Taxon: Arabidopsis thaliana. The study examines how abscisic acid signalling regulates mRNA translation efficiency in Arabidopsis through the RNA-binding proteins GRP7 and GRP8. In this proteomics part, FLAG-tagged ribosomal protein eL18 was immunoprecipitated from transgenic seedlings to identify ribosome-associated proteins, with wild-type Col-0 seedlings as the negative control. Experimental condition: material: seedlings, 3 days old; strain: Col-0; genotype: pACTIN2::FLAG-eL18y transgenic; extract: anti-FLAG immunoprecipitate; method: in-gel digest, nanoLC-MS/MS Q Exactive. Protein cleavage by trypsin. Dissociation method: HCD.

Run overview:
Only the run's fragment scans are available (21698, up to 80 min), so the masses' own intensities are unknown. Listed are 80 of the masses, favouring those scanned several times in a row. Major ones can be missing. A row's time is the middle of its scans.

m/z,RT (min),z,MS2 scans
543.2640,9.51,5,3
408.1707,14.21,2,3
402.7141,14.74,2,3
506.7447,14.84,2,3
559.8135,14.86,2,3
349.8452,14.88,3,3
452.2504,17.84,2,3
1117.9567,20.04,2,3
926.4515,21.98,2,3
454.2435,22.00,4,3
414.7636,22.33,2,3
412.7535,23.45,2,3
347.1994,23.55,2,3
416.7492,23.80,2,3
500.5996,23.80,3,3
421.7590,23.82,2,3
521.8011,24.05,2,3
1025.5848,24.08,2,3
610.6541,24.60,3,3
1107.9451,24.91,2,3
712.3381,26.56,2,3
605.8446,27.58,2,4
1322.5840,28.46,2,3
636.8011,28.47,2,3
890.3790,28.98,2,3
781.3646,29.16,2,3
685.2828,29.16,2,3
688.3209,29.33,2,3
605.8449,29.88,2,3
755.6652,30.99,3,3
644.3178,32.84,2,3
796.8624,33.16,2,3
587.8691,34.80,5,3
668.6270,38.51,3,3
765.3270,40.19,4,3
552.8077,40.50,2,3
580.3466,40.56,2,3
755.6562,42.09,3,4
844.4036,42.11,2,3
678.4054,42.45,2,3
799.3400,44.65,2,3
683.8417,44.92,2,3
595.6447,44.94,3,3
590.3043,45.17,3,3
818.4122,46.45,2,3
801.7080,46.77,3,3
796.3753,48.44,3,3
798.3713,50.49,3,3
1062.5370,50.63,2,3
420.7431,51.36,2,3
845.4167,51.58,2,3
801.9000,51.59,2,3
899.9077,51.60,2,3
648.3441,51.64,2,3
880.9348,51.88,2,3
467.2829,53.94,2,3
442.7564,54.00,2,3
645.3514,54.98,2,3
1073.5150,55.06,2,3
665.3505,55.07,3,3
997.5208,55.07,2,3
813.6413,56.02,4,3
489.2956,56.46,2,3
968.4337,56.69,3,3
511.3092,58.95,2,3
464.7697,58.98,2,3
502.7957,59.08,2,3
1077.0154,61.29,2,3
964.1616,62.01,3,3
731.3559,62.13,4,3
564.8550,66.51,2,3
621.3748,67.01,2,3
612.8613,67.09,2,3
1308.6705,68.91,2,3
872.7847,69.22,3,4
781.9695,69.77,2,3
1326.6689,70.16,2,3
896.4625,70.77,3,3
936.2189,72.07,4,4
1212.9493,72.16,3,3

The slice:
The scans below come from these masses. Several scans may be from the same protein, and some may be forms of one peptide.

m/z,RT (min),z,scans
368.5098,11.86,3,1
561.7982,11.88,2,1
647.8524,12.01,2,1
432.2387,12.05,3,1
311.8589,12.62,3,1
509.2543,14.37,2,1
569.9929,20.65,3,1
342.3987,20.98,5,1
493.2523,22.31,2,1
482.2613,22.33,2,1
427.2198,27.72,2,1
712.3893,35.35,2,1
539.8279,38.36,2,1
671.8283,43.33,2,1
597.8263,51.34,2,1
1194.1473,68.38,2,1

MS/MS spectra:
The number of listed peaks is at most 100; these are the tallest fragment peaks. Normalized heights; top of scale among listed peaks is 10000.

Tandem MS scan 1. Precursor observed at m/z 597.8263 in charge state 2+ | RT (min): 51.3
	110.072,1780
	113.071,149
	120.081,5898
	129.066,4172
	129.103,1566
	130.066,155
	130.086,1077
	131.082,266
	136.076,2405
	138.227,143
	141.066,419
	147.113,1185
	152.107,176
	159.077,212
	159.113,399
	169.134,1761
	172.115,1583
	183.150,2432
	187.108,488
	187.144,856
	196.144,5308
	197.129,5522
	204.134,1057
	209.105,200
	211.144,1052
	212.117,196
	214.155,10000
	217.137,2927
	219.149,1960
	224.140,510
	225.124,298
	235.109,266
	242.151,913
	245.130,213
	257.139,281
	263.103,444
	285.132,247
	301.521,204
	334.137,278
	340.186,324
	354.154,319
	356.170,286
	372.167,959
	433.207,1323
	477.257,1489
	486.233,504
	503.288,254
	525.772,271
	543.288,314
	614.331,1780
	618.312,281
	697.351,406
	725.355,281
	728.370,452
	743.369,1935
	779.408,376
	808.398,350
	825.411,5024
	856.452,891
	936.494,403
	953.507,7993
Leading candidate: not identified

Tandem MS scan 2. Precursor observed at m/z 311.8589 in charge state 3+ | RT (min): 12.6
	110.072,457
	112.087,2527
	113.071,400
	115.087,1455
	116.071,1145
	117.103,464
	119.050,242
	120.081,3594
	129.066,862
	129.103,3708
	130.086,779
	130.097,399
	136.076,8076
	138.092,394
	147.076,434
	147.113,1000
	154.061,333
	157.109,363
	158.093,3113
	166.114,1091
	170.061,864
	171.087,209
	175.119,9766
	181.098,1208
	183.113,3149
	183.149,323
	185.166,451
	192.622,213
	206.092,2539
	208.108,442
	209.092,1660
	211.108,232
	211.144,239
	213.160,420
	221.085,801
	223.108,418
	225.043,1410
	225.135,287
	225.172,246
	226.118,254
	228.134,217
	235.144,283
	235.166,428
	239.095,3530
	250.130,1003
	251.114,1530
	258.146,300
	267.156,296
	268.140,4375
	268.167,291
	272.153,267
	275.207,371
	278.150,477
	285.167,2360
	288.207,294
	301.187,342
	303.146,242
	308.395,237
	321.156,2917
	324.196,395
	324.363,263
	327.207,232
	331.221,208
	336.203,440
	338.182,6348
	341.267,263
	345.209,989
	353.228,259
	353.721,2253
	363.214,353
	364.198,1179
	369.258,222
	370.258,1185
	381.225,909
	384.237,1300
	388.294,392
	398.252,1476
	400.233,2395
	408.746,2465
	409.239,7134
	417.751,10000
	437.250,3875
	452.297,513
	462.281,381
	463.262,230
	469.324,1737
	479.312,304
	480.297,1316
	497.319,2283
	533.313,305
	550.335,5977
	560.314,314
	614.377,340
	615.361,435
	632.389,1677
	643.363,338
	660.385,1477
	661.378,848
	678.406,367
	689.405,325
Leading candidate: VQRLVYR [0.99]
Source protein: Large ribosomal subunit protein eL34y (RPL34B, Q9FE65) (or a close relative)
Marked peaks: 175.119 [y1]; 338.182 [y2]; 437.250 [y3]; 550.335 [y4]; 353.721 [y5++]; 417.751 [y6++]; 228.134 [b2]; 384.237 [b3]; 192.622 [b3++]; 497.319 [b4]; 157.109 [y1-H2O]; 158.093 [y1-NH3]; 321.156 [y2-NH3]; 533.313 [y4-NH3]; 267.156 [y4-NH3++]; 689.405 [y5-NH3]; 345.209 [y5-NH3++]; 409.239 [y6-NH3++]; 211.108 [b2-NH3]; 479.312 [b4-H2O]; 480.297 [b4-NH3]; 469.324 [a4]; 185.166 [internal LV-CO]; 213.160 [internal LV]; 285.167 [internal QR]; 369.258 [internal RLV]; 398.252 [internal QRL]; 112.087 [imm R-NH3]; 136.076 [imm Y]

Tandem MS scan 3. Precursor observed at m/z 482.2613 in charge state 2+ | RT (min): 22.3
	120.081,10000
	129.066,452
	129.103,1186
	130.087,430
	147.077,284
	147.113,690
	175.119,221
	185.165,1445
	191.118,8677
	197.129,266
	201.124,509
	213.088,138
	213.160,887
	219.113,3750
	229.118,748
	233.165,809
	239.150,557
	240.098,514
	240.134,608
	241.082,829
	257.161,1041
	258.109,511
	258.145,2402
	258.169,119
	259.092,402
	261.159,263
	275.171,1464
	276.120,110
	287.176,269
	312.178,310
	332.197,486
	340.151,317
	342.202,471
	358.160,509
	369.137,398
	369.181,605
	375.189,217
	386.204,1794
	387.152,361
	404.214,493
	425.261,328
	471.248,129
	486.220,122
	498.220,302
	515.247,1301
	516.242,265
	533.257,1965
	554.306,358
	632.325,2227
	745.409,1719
Leading candidate: AFLVEEQK [0.99]
Source protein: Large ribosomal subunit protein eL34y (RPL34B, Q9FE65) (or a close relative)
Marked peaks: 147.113 [y1]; 275.171 [y2]; 404.214 [y3]; 533.257 [y4]; 632.325 [y5]; 745.409 [y6]; 219.113 [b2]; 332.197 [b3]; 129.103 [y1-H2O]; 130.087 [y1-NH3]; 257.161 [y2-H2O]; 258.145 [y2-NH3]; 386.204 [y3-H2O]; 515.247 [y4-H2O]; 191.118 [a2]; 185.165 [internal LV-CO]; 201.124 [internal VE-CO]; 213.160 [internal LV]; 229.118 [internal VE]; 233.165 [internal FL-CO]; 240.098 [internal EQ-H2O]; 241.082 [internal EE-H2O]; 258.109 [internal EQ]; 259.092 [internal EE]; 261.159 [internal FL]; 340.151 [internal VEE-H2O]; 342.202 [internal LVE]; 358.160 [internal VEE]; 369.137 [internal EEQ-H2O]; 387.152 [internal EEQ]; 471.248 [internal LVEE]; 486.220 [internal VEEQ]; 120.081 [imm F]

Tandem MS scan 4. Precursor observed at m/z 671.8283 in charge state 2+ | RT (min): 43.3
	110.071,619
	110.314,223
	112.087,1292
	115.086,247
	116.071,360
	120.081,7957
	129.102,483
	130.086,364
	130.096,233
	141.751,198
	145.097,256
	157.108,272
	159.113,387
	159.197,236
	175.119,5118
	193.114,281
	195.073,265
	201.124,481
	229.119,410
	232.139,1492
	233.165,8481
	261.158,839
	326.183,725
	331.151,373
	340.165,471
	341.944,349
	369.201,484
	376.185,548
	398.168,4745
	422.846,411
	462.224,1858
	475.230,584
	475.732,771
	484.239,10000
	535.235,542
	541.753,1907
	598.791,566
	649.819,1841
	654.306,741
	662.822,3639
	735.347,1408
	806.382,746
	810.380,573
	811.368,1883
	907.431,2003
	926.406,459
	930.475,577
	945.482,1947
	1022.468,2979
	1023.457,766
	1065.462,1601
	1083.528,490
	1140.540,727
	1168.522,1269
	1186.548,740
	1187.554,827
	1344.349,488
Leading candidate: no peptide assigned

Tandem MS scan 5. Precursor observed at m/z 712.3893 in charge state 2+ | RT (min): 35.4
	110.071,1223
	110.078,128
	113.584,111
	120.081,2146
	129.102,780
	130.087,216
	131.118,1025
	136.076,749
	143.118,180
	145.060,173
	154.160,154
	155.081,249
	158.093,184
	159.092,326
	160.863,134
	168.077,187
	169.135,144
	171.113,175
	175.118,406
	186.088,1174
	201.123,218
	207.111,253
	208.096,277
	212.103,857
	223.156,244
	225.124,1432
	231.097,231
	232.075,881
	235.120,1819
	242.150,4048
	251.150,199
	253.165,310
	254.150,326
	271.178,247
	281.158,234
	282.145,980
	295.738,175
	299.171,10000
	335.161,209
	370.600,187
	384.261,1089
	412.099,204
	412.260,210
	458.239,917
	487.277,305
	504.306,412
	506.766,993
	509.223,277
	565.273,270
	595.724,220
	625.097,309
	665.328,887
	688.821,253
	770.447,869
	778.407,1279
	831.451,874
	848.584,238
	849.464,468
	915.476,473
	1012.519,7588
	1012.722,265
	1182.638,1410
Leading candidate: IQGIPHLRPTEY [0.99]
Source protein: Large ribosomal subunit protein eL34y (RPL34B, Q9FE65)
Marked peaks: 509.223 [y4]; 665.328 [y5]; 778.407 [y6]; 915.476 [y7]; 458.239 [y7++]; 1012.519 [y8]; 506.766 [y8++]; 1182.638 [y10]; 242.150 [b2]; 299.171 [b3]; 412.260 [b4]; 225.124 [b2-NH3]; 281.158 [b3-H2O]; 282.145 [b3-NH3]; 271.178 [a3]; 384.261 [a4]; 143.118 [internal GI-CO]; 158.093 [internal QG-CO]; 171.113 [internal GI]; 186.088 [internal QG]; 223.156 [internal HL-CO]; 231.097 [internal TE]; 235.120 [internal PH]; 251.150 [internal HL]; 504.306 [internal PHLR]; 110.071 [imm H]; 136.076 [imm Y]

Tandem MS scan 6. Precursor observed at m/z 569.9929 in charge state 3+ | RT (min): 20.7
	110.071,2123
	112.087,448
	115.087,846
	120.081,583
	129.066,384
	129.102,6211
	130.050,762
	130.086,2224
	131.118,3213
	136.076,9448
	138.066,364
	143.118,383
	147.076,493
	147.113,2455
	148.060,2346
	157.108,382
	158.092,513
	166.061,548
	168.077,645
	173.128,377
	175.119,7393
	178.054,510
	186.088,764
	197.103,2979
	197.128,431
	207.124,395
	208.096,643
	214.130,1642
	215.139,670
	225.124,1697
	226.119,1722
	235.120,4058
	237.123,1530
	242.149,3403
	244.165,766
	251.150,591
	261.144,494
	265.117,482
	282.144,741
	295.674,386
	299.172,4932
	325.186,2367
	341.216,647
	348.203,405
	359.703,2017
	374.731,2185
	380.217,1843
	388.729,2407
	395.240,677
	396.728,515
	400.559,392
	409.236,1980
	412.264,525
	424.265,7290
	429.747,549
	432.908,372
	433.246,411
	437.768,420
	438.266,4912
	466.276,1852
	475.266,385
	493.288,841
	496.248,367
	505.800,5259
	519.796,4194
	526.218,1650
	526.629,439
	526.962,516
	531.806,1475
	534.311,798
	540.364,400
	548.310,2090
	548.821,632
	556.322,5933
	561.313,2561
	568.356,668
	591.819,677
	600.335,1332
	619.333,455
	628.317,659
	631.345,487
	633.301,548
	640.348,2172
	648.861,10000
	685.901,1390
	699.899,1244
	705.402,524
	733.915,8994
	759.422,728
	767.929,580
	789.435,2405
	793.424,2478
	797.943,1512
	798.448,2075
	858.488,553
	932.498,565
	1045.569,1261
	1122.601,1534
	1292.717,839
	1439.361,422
Relative to scan 5, this peptide measures about 284.19 Da heavier. Shared peaks include scan 5's b2 and b3. Moved by the same mass, divided by the ion's charge: that scan's y4 to 793.424 (y6 here), y7++ to 600.335 (y9++ here), y8++ to 648.861 (y10++ here).
Leading candidate: IQGIPHLRPTEYKR [0.99]
Source protein: Large ribosomal subunit protein eL34y (RPL34B, Q9FE65)
Marked peaks: 175.119 [y1]; 466.276 [y3]; 793.424 [y6]; 475.266 [y7++]; 531.806 [y8++]; 600.335 [y9++]; 648.861 [y10++]; 705.402 [y11++]; 733.915 [y12++]; 797.943 [y13++]; 242.149 [b2]; 299.172 [b3]; 157.108 [y1-H2O]; 158.092 [y1-NH3]; 932.498 [y7-NH3]; 1045.569 [y8-NH3]; 591.819 [y9-NH3++]; 640.348 [y10-NH3++]; 789.435 [y13-NH3++]; 225.124 [b2-NH3]; 282.144 [b3-NH3]; 548.821 [b10-NH3++]; 348.203 [internal IPH]; 110.071 [imm H]; 112.087 [imm R-NH3]; 136.076 [imm Y]; 798.448 [y13++ M+1]

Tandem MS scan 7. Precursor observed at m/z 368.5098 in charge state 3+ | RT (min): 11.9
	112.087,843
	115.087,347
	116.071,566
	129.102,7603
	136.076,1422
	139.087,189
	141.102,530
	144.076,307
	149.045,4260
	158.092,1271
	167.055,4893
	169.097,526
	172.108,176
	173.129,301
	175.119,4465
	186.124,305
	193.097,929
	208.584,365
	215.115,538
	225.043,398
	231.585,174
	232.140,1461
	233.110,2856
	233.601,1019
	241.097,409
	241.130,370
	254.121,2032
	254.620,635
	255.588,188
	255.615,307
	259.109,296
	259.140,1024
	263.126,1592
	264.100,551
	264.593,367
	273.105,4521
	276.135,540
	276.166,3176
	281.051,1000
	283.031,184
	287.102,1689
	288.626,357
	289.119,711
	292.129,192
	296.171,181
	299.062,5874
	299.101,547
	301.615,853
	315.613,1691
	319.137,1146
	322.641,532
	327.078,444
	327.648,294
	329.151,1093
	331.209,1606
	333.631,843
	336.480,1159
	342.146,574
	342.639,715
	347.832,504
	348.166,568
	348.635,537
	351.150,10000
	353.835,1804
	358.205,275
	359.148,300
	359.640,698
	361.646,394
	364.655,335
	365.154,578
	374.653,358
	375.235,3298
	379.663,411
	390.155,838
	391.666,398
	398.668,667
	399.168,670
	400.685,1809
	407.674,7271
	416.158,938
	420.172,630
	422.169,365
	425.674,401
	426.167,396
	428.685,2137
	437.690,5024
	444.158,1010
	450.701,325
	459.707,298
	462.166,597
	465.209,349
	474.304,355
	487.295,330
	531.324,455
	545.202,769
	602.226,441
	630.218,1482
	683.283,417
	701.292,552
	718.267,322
Leading candidate: GKGYEGVVTR and a calcium ion in place of two protons (+37.947 Da), position not fixed by the fragments [0.90]
Source protein: Large ribosomal subunit protein uL3z (ARP1, P17094) (or a close relative)
Marked peaks: 175.119 [y1]; 276.166 [y2]; 375.235 [y3]; 474.304 [y4]; 531.324 [y5]; 459.707 [y8++]; 186.124 [b2]; 287.102 [b5++]; 630.218 [b6]; 315.613 [b6++]; 465.209 [b9++]; 158.092 [y1-NH3]; 259.140 [y2-NH3]; 358.205 [y3-NH3]; 450.701 [y8-H2O++]; 169.097 [b2-NH3]; 602.226 [a6]; 112.087 [imm R-NH3]; 136.076 [imm Y]

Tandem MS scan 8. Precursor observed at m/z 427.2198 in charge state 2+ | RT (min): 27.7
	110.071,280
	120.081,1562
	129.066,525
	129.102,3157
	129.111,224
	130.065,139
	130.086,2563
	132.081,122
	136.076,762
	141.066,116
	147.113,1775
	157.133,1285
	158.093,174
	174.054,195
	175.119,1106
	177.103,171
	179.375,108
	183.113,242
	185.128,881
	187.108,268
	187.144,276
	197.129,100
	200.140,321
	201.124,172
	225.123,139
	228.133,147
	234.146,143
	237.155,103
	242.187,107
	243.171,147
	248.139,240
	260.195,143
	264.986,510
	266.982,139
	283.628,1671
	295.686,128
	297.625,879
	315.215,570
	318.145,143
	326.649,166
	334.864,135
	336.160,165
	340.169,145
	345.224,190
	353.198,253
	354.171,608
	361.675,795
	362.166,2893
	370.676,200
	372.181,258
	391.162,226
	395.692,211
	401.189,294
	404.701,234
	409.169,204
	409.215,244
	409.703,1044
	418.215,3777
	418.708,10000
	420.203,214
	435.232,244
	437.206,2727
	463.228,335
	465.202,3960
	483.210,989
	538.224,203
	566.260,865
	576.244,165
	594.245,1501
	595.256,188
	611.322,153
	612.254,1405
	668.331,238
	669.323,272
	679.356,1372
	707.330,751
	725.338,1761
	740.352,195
Leading candidate: LALEEIK with a calcium ion in place of two protons (+37.947 Da) (unlocalised) [0.90]
Source protein: Large ribosomal subunit protein uL3z (ARP1, P17094)
Marked peaks: 147.113 [y1]; 260.195 [y2]; 740.352 [y6]; 370.676 [y6++]; 185.128 [b2]; 465.202 [b4]; 594.245 [b5]; 707.330 [b6]; 129.102 [y1-H2O]; 130.086 [y1-NH3]; 242.187 [y2-H2O]; 243.171 [y2-NH3]; 538.224 [y4-H2O]; 326.649 [y5-NH3++]; 361.675 [y6-H2O++]; 362.166 [y6-NH3++]; 157.133 [a2]; 437.206 [a4]; 418.215 [precursor-H2O++]; 418.708 [precursor-NH3++]

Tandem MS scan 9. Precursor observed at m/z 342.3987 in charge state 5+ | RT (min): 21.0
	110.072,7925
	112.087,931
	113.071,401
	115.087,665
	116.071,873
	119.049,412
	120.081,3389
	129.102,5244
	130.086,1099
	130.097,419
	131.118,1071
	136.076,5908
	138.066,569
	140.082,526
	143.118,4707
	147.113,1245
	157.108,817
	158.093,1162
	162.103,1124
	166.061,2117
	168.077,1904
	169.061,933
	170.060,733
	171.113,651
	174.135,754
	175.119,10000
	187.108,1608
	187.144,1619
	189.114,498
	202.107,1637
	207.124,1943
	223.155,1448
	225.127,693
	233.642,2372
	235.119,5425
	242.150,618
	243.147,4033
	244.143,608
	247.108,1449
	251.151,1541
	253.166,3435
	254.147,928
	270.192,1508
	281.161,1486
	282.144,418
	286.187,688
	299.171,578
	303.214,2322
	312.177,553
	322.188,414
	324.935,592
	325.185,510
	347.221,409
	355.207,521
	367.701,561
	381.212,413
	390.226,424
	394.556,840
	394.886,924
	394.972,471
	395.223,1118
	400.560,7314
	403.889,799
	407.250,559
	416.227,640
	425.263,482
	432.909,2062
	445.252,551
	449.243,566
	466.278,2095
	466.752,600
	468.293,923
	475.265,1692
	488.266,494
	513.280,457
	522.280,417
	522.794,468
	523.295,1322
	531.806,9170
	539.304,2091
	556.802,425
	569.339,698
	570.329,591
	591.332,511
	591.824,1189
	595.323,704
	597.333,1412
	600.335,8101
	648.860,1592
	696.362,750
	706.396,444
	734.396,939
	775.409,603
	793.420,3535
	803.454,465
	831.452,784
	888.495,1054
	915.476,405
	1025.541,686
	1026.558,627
The same neutral mass as scan 6, in a different charge state and at about the same time. Shared peaks include that scan's b3, y1, y3, y6, y7++, y8++, y9++ and y10++.
Leading candidate: IQGIPHLRPTEYKR [0.99]
Source protein: Large ribosomal subunit protein eL34y (RPL34B, Q9FE65)
Marked peaks: 175.119 [y1]; 303.214 [y2]; 466.278 [y3]; 233.642 [y3++]; 595.323 [y4]; 696.362 [y5]; 793.420 [y6]; 475.265 [y7++]; 531.806 [y8++]; 600.335 [y9++]; 400.560 [y9+++]; 648.860 [y10++]; 432.909 [y10+++]; 242.150 [b2]; 299.171 [b3]; 157.108 [y1-H2O]; 158.093 [y1-NH3]; 286.187 [y2-NH3]; 775.409 [y6-H2O]; 466.752 [y7-NH3++]; 523.295 [y8-NH3++]; 591.332 [y9-H2O++]; 591.824 [y9-NH3++]; 281.161 [b3-H2O]; 282.144 [b3-NH3]; 143.118 [internal GI-CO]; 171.113 [internal GI]; 207.124 [internal PH-CO]; 223.155 [internal HL-CO]; 235.119 [internal PH]; 251.151 [internal HL]; 270.192 [internal LR]; 355.207 [internal RPT]; 407.250 [internal HLR]; 468.293 [internal LRPT]; 110.072 [imm H]; 112.087 [imm R-NH3]; 136.076 [imm Y]

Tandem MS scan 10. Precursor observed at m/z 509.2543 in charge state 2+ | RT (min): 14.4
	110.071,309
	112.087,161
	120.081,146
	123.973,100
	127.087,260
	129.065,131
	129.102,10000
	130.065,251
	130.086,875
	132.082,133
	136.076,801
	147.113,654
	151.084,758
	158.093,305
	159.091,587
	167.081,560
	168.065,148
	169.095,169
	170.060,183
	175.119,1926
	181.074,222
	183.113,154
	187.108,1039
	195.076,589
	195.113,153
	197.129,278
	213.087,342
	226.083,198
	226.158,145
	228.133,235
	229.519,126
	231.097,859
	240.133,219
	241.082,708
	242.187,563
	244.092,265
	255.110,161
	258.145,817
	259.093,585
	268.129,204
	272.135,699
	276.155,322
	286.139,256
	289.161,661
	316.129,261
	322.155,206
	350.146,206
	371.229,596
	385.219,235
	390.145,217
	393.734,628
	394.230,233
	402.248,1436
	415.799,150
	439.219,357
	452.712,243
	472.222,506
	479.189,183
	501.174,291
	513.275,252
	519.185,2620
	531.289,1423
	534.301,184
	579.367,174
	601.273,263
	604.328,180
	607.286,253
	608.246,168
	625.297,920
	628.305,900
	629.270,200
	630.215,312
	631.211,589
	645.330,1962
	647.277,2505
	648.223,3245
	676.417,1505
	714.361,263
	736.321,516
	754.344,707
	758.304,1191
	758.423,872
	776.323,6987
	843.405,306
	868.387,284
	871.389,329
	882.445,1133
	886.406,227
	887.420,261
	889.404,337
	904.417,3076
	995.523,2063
Leading candidate: KLEWYEK plus a sodium ion in place of a proton (+21.982 Da), site not determined [0.90]; alternatively EEINELNR with an M+1 precursor [0.05]
Source protein: GTPase ERA-like, chloroplastic (At5g66470, Q8VZ74)
Marked peaks, taking the likeliest candidate: 147.113 [y1]; 276.155 [y2]; 439.219 [y3]; 625.297 [y4]; 776.323 [y5]; 889.404 [y6]; 242.187 [b2]; 871.389 [b6]; 129.102 [y1-H2O]; 130.086 [y1-NH3]; 258.145 [y2-H2O]; 607.286 [y4-H2O]; 758.304 [y5-H2O]; 843.405 [a6]; 479.189 [internal WYE]; 501.174 [internal E[Cation:Na]WY]; 630.215 [internal E[Cation:Na]WYE]; 136.076 [imm Y]; 159.091 [imm W]

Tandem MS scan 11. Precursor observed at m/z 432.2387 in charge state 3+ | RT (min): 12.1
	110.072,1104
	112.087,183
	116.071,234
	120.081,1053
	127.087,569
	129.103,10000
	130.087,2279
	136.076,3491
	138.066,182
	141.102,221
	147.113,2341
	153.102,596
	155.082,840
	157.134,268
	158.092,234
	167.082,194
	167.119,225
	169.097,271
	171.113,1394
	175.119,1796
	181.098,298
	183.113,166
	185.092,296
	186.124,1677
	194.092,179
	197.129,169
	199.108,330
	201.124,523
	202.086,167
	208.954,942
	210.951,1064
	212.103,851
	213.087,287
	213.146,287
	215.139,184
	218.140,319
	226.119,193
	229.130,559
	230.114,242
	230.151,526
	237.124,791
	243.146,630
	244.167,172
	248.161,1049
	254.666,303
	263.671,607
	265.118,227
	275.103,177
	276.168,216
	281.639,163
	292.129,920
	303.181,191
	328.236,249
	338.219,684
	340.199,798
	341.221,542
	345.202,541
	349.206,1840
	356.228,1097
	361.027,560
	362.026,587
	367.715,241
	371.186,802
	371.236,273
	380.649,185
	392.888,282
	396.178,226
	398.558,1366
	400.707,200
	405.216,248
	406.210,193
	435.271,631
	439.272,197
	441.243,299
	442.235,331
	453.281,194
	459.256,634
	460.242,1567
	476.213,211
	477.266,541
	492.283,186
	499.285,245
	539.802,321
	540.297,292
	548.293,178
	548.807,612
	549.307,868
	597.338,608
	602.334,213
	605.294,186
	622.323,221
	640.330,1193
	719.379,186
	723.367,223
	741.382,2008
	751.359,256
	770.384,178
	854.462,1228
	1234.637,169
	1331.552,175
Leading candidate: TPGGKLTYQTTK [0.99]
Source protein: Large ribosomal subunit protein eL34y (RPL34B, Q9FE65)
Marked peaks: 147.113 [y1]; 248.161 [y2]; 349.206 [y3]; 477.266 [y4]; 640.330 [y5]; 741.382 [y6]; 371.186 [y6++]; 854.462 [y7]; 548.807 [y10++]; 597.338 [y11++]; 398.558 [y11+++]; 199.108 [b2]; 441.243 [b5]; 129.103 [y1-H2O]; 130.087 [y1-NH3]; 230.151 [y2-H2O]; 116.071 [y2-NH3++]; 459.256 [y4-H2O]; 460.242 [y4-NH3]; 622.323 [y5-H2O]; 723.367 [y6-H2O]; 539.802 [y10-H2O++]; 540.297 [y10-NH3++]; 181.098 [b2-H2O]; 171.113 [a2]; 212.103 [internal PGG]; 243.146 [internal GGK]; 340.199 [internal PGGK]; 356.228 [internal GGKL]; 453.281 [internal PGGKL]; 136.076 [imm Y]

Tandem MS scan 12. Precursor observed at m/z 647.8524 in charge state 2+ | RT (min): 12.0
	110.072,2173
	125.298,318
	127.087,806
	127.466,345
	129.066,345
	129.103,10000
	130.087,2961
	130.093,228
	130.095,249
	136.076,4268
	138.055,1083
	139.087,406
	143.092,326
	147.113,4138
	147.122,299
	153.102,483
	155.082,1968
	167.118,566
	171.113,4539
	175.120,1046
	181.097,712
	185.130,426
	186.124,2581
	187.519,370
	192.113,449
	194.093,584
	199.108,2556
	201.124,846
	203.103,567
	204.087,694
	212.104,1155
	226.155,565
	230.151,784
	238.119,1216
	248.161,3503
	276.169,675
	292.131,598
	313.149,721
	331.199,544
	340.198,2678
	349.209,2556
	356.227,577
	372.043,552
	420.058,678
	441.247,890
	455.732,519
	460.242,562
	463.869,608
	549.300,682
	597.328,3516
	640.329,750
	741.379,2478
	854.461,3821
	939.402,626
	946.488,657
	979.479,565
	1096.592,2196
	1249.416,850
The same neutral mass as scan 11, at another charge and at about the same time. Shared peaks include that scan's b5, y1, y2, y3, y5, y6, y7 and y11++.
Leading candidate: TPGGKLTYQTTK [0.99]
Source protein: Large ribosomal subunit protein eL34y (RPL34B, Q9FE65)
Marked peaks: 147.113 [y1]; 248.161 [y2]; 349.209 [y3]; 640.329 [y5]; 741.379 [y6]; 854.461 [y7]; 1096.592 [y10]; 597.328 [y11++]; 199.108 [b2]; 313.149 [b4]; 441.247 [b5]; 946.488 [b9]; 129.103 [y1-H2O]; 130.087 [y1-NH3]; 230.151 [y2-H2O]; 331.199 [y3-H2O]; 460.242 [y4-NH3]; 181.097 [b2-H2O]; 238.119 [b3-H2O]; 171.113 [a2]; 127.087 [internal PG-CO]; 155.082 [internal PG]; 186.124 [internal GK]; 203.103 [internal TT]; 212.104 [internal PGG]; 292.131 [internal YQ]; 340.198 [internal PGGK]; 356.227 [internal GGKL]; 136.076 [imm Y]

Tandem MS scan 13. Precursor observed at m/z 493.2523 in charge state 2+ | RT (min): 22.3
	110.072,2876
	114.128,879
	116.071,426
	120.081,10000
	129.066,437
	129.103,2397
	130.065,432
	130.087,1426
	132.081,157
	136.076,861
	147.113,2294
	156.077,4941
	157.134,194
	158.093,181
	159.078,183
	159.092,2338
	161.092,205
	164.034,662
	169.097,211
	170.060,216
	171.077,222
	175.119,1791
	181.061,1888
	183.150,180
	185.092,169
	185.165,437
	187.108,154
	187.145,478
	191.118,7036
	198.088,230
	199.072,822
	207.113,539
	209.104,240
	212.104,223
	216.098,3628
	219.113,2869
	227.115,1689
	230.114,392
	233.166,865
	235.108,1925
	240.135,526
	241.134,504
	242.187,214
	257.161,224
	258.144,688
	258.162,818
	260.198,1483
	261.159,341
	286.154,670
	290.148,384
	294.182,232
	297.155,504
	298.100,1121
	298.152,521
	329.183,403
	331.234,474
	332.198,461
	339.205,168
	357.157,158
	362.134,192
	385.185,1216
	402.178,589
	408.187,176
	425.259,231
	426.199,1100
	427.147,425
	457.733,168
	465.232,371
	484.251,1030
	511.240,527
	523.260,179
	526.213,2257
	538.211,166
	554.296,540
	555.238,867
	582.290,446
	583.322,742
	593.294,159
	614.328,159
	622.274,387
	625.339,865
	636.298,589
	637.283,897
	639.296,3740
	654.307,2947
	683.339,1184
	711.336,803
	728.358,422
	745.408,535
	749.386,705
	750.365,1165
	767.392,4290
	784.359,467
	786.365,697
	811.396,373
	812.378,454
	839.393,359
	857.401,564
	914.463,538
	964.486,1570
Against scan 3, the neutral mass is about 21.98 Da heavier. Shared peaks include scan 3's b2, b3 and y1. Moved by the same mass: that scan's y3 to 426.199, y4 to 555.238, y5 to 654.307, y6 to 767.392.
Leading candidate: AFLVEEQK plus a sodium ion in place of a proton (+21.982 Da), site not determined [0.90]
Source protein: Large ribosomal subunit protein eL34y (RPL34B, Q9FE65) (or a close relative)
Marked peaks: 147.113 [y1]; 426.199 [y3]; 555.238 [y4]; 654.307 [y5]; 767.392 [y6]; 914.463 [y7]; 457.733 [y7++]; 219.113 [b2]; 332.198 [b3]; 711.336 [b6]; 839.393 [b7]; 129.103 [y1-H2O]; 130.087 [y1-NH3]; 257.161 [y2-H2O]; 258.144 [y2-NH3]; 408.187 [y3-H2O]; 538.211 [y4-NH3]; 636.298 [y5-H2O]; 637.283 [y5-NH3]; 749.386 [y6-H2O]; 750.365 [y6-NH3]; 191.118 [a2]; 683.339 [a6]; 811.396 [a7]; 484.251 [precursor-H2O++]; 120.081 [imm F]

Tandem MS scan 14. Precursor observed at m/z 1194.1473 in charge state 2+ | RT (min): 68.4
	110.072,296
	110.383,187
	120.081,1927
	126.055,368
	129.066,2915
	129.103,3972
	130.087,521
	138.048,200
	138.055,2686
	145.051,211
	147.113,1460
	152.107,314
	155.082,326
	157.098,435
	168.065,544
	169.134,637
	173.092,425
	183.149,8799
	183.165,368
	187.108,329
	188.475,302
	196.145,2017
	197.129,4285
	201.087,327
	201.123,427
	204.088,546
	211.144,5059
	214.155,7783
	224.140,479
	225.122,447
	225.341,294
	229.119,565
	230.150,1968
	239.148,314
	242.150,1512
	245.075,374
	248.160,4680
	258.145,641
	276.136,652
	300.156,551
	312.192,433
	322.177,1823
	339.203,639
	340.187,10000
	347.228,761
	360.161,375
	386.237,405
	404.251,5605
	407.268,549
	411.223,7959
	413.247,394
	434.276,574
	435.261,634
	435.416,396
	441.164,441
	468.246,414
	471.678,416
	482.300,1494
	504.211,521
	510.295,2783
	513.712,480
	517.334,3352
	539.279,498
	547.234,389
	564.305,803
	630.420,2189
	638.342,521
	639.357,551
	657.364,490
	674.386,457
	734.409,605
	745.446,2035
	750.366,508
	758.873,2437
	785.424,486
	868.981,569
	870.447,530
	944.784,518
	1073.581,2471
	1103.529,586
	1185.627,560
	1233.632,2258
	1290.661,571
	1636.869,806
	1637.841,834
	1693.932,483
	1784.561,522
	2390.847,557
Leading candidate: QIPIEAVFQKDEMIDIIGVTK [0.99]
Source protein: Large ribosomal subunit protein uL3z (ARP1, P17094)
Marked peaks: 147.113 [y1]; 248.160 [y2]; 347.228 [y3]; 404.251 [y4]; 517.334 [y5]; 630.420 [y6]; 745.446 [y7]; 1233.632 [y11]; 1636.869 [y14]; 1073.581 [y19++]; 242.150 [b2]; 339.203 [b3]; 129.103 [y1-H2O]; 130.087 [y1-NH3]; 230.150 [y2-H2O]; 386.237 [y4-H2O]; 224.140 [b2-H2O]; 225.122 [b2-NH3]; 322.177 [b3-NH3]; 434.276 [b4-H2O]; 435.261 [b4-NH3]; 564.305 [b5-NH3]; 734.409 [b7-NH3]; 870.447 [b15-H2O++]; 214.155 [a2]; 1185.627 [precursor-NH3++]; 258.145 [internal GVT]; 300.156 [internal EAV]; 340.187 [internal PIE]; 360.161 [internal MID]; 411.223 [internal PIEA]; 504.211 [internal KDEM]; 510.295 [internal PIEAV]; 657.364 [internal PIEAVF]; 120.081 [imm F]

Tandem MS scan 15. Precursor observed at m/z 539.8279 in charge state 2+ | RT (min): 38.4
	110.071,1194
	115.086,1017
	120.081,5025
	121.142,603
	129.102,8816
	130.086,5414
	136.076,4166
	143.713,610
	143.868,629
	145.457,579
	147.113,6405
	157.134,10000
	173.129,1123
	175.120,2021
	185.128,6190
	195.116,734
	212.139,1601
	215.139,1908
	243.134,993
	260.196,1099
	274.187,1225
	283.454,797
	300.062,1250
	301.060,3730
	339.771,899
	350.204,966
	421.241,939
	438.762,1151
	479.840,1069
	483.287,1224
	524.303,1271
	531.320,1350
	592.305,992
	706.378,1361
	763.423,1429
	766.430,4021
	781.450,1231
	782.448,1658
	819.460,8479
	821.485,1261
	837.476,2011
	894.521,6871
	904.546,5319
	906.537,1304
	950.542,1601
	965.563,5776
Relative to scan 8, the neutral mass is about 225.22 Da heavier. Shared peaks include scan 8's b2, y1 and y2. Moved by the same mass, divided by the ion's charge: scan 8's b5 to 819.460 (b7 here), y6 to 965.563 (y8 here), y6++ to 483.287 (y8++ here).
Leading candidate: LALEEIKLK and a sodium ion in place of a proton (+21.982 Da), position not fixed by the fragments [0.90]
Source protein: Large ribosomal subunit protein uL3z (ARP1, P17094)
Marked peaks: 147.113 [y1]; 260.196 [y2]; 781.450 [y6]; 894.521 [y7]; 965.563 [y8]; 483.287 [y8++]; 185.128 [b2]; 819.460 [b7]; 129.102 [y1-H2O]; 130.086 [y1-NH3]; 763.423 [y6-H2O]; 438.762 [y7-H2O++]; 157.134 [a2]; 531.320 [precursor-NH3++]; 215.139 [internal EI-CO]; 243.134 [internal EI]

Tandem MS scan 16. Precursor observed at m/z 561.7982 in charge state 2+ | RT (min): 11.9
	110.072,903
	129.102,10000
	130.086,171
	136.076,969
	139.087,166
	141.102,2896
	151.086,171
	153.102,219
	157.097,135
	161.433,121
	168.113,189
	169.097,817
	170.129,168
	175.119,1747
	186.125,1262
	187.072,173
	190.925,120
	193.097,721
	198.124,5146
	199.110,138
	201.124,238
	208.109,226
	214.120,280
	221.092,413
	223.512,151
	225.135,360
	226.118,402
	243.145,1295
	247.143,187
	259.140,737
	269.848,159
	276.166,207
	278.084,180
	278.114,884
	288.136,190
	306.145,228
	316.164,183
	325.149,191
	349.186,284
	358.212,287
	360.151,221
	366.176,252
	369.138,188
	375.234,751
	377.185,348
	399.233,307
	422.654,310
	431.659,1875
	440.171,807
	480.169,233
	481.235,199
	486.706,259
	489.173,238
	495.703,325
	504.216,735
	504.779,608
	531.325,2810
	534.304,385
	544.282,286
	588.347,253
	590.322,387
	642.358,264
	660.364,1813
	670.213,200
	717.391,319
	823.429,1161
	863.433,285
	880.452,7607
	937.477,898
Against scan 7, the neutral mass is about 19.07 Da heavier. Shared peaks include scan 7's y1, y2, y3 and y5. Shifted by that mass, divided by the ion's charge: that scan's b6++ to 325.149.
Leading candidate: [Carbamidomethyl]-GKGYEGVVTR [0.70]
Source protein: Large ribosomal subunit protein uL3z (ARP1, P17094) (or a close relative), if the peptide is right
Marked peaks: 175.119 [y1]; 276.166 [y2]; 375.234 [y3]; 531.325 [y5]; 660.364 [y6]; 823.429 [y7]; 880.452 [y8]; 504.779 [y9++]; 243.145 [b2]; 325.149 [b6++]; 259.140 [y2-NH3]; 358.212 [y3-NH3]; 642.358 [y6-H2O]; 863.433 [y8-NH3]; 225.135 [b2-H2O]; 226.118 [b2-NH3]; 366.176 [b7-NH3++]; 349.186 [internal KGY]; 136.076 [imm Y]

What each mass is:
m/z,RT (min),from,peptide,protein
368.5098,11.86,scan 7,"GKGYEGVVTR and a calcium ion in place of two protons (+37.947 Da), position not fixed by the fragments",ARP1 (or a close relative)
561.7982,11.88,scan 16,[Carbamidomethyl]-GKGYEGVVTR (uncertain),"ARP1 (or a close relative), if the peptide is right"
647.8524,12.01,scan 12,TPGGKLTYQTTK,RPL34B
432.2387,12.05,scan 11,TPGGKLTYQTTK,RPL34B
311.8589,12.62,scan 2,VQRLVYR,RPL34B (or a close relative)
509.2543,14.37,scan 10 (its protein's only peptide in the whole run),"KLEWYEK plus a sodium ion in place of a proton (+21.982 Da), site not determined",At5g66470 (rests on one peptide)
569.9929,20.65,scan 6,IQGIPHLRPTEYKR,RPL34B
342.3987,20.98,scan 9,IQGIPHLRPTEYKR,RPL34B
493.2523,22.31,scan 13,"AFLVEEQK and a sodium ion in place of a proton (+21.982 Da), position not fixed by the fragments",RPL34B (or a close relative)
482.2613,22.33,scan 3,AFLVEEQK,RPL34B (or a close relative)
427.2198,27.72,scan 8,"LALEEIK and a calcium ion in place of two protons (+37.947 Da), position not fixed by the fragments",ARP1
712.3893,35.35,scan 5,IQGIPHLRPTEY,RPL34B
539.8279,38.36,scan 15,LALEEIKLK with a sodium ion in place of a proton (+21.982 Da) (unlocalised),ARP1
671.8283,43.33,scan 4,unknown,-
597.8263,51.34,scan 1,unknown,-
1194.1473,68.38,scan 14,QIPIEAVFQKDEMIDIIGVTK,ARP1

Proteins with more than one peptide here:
- Scans 2, 3, 5, 6, 9, 11, 12 and 13: 5 peptides of Large ribosomal subunit protein eL34y (RPL34B, Q9FE65). These scans cover residues 2-8, 25-36, 51-64 and 94-101 of its 119 residues. 2 of the peptides could also come from a close relative.
- Scans 7, 8, 14 and 15: 4 peptides of Large ribosomal subunit protein uL3z (ARP1, P17094). These scans cover residues 205-235 and 353-361 of its 389 residues. 1 of the peptides could also come from a close relative. Scan 16 may belong here too.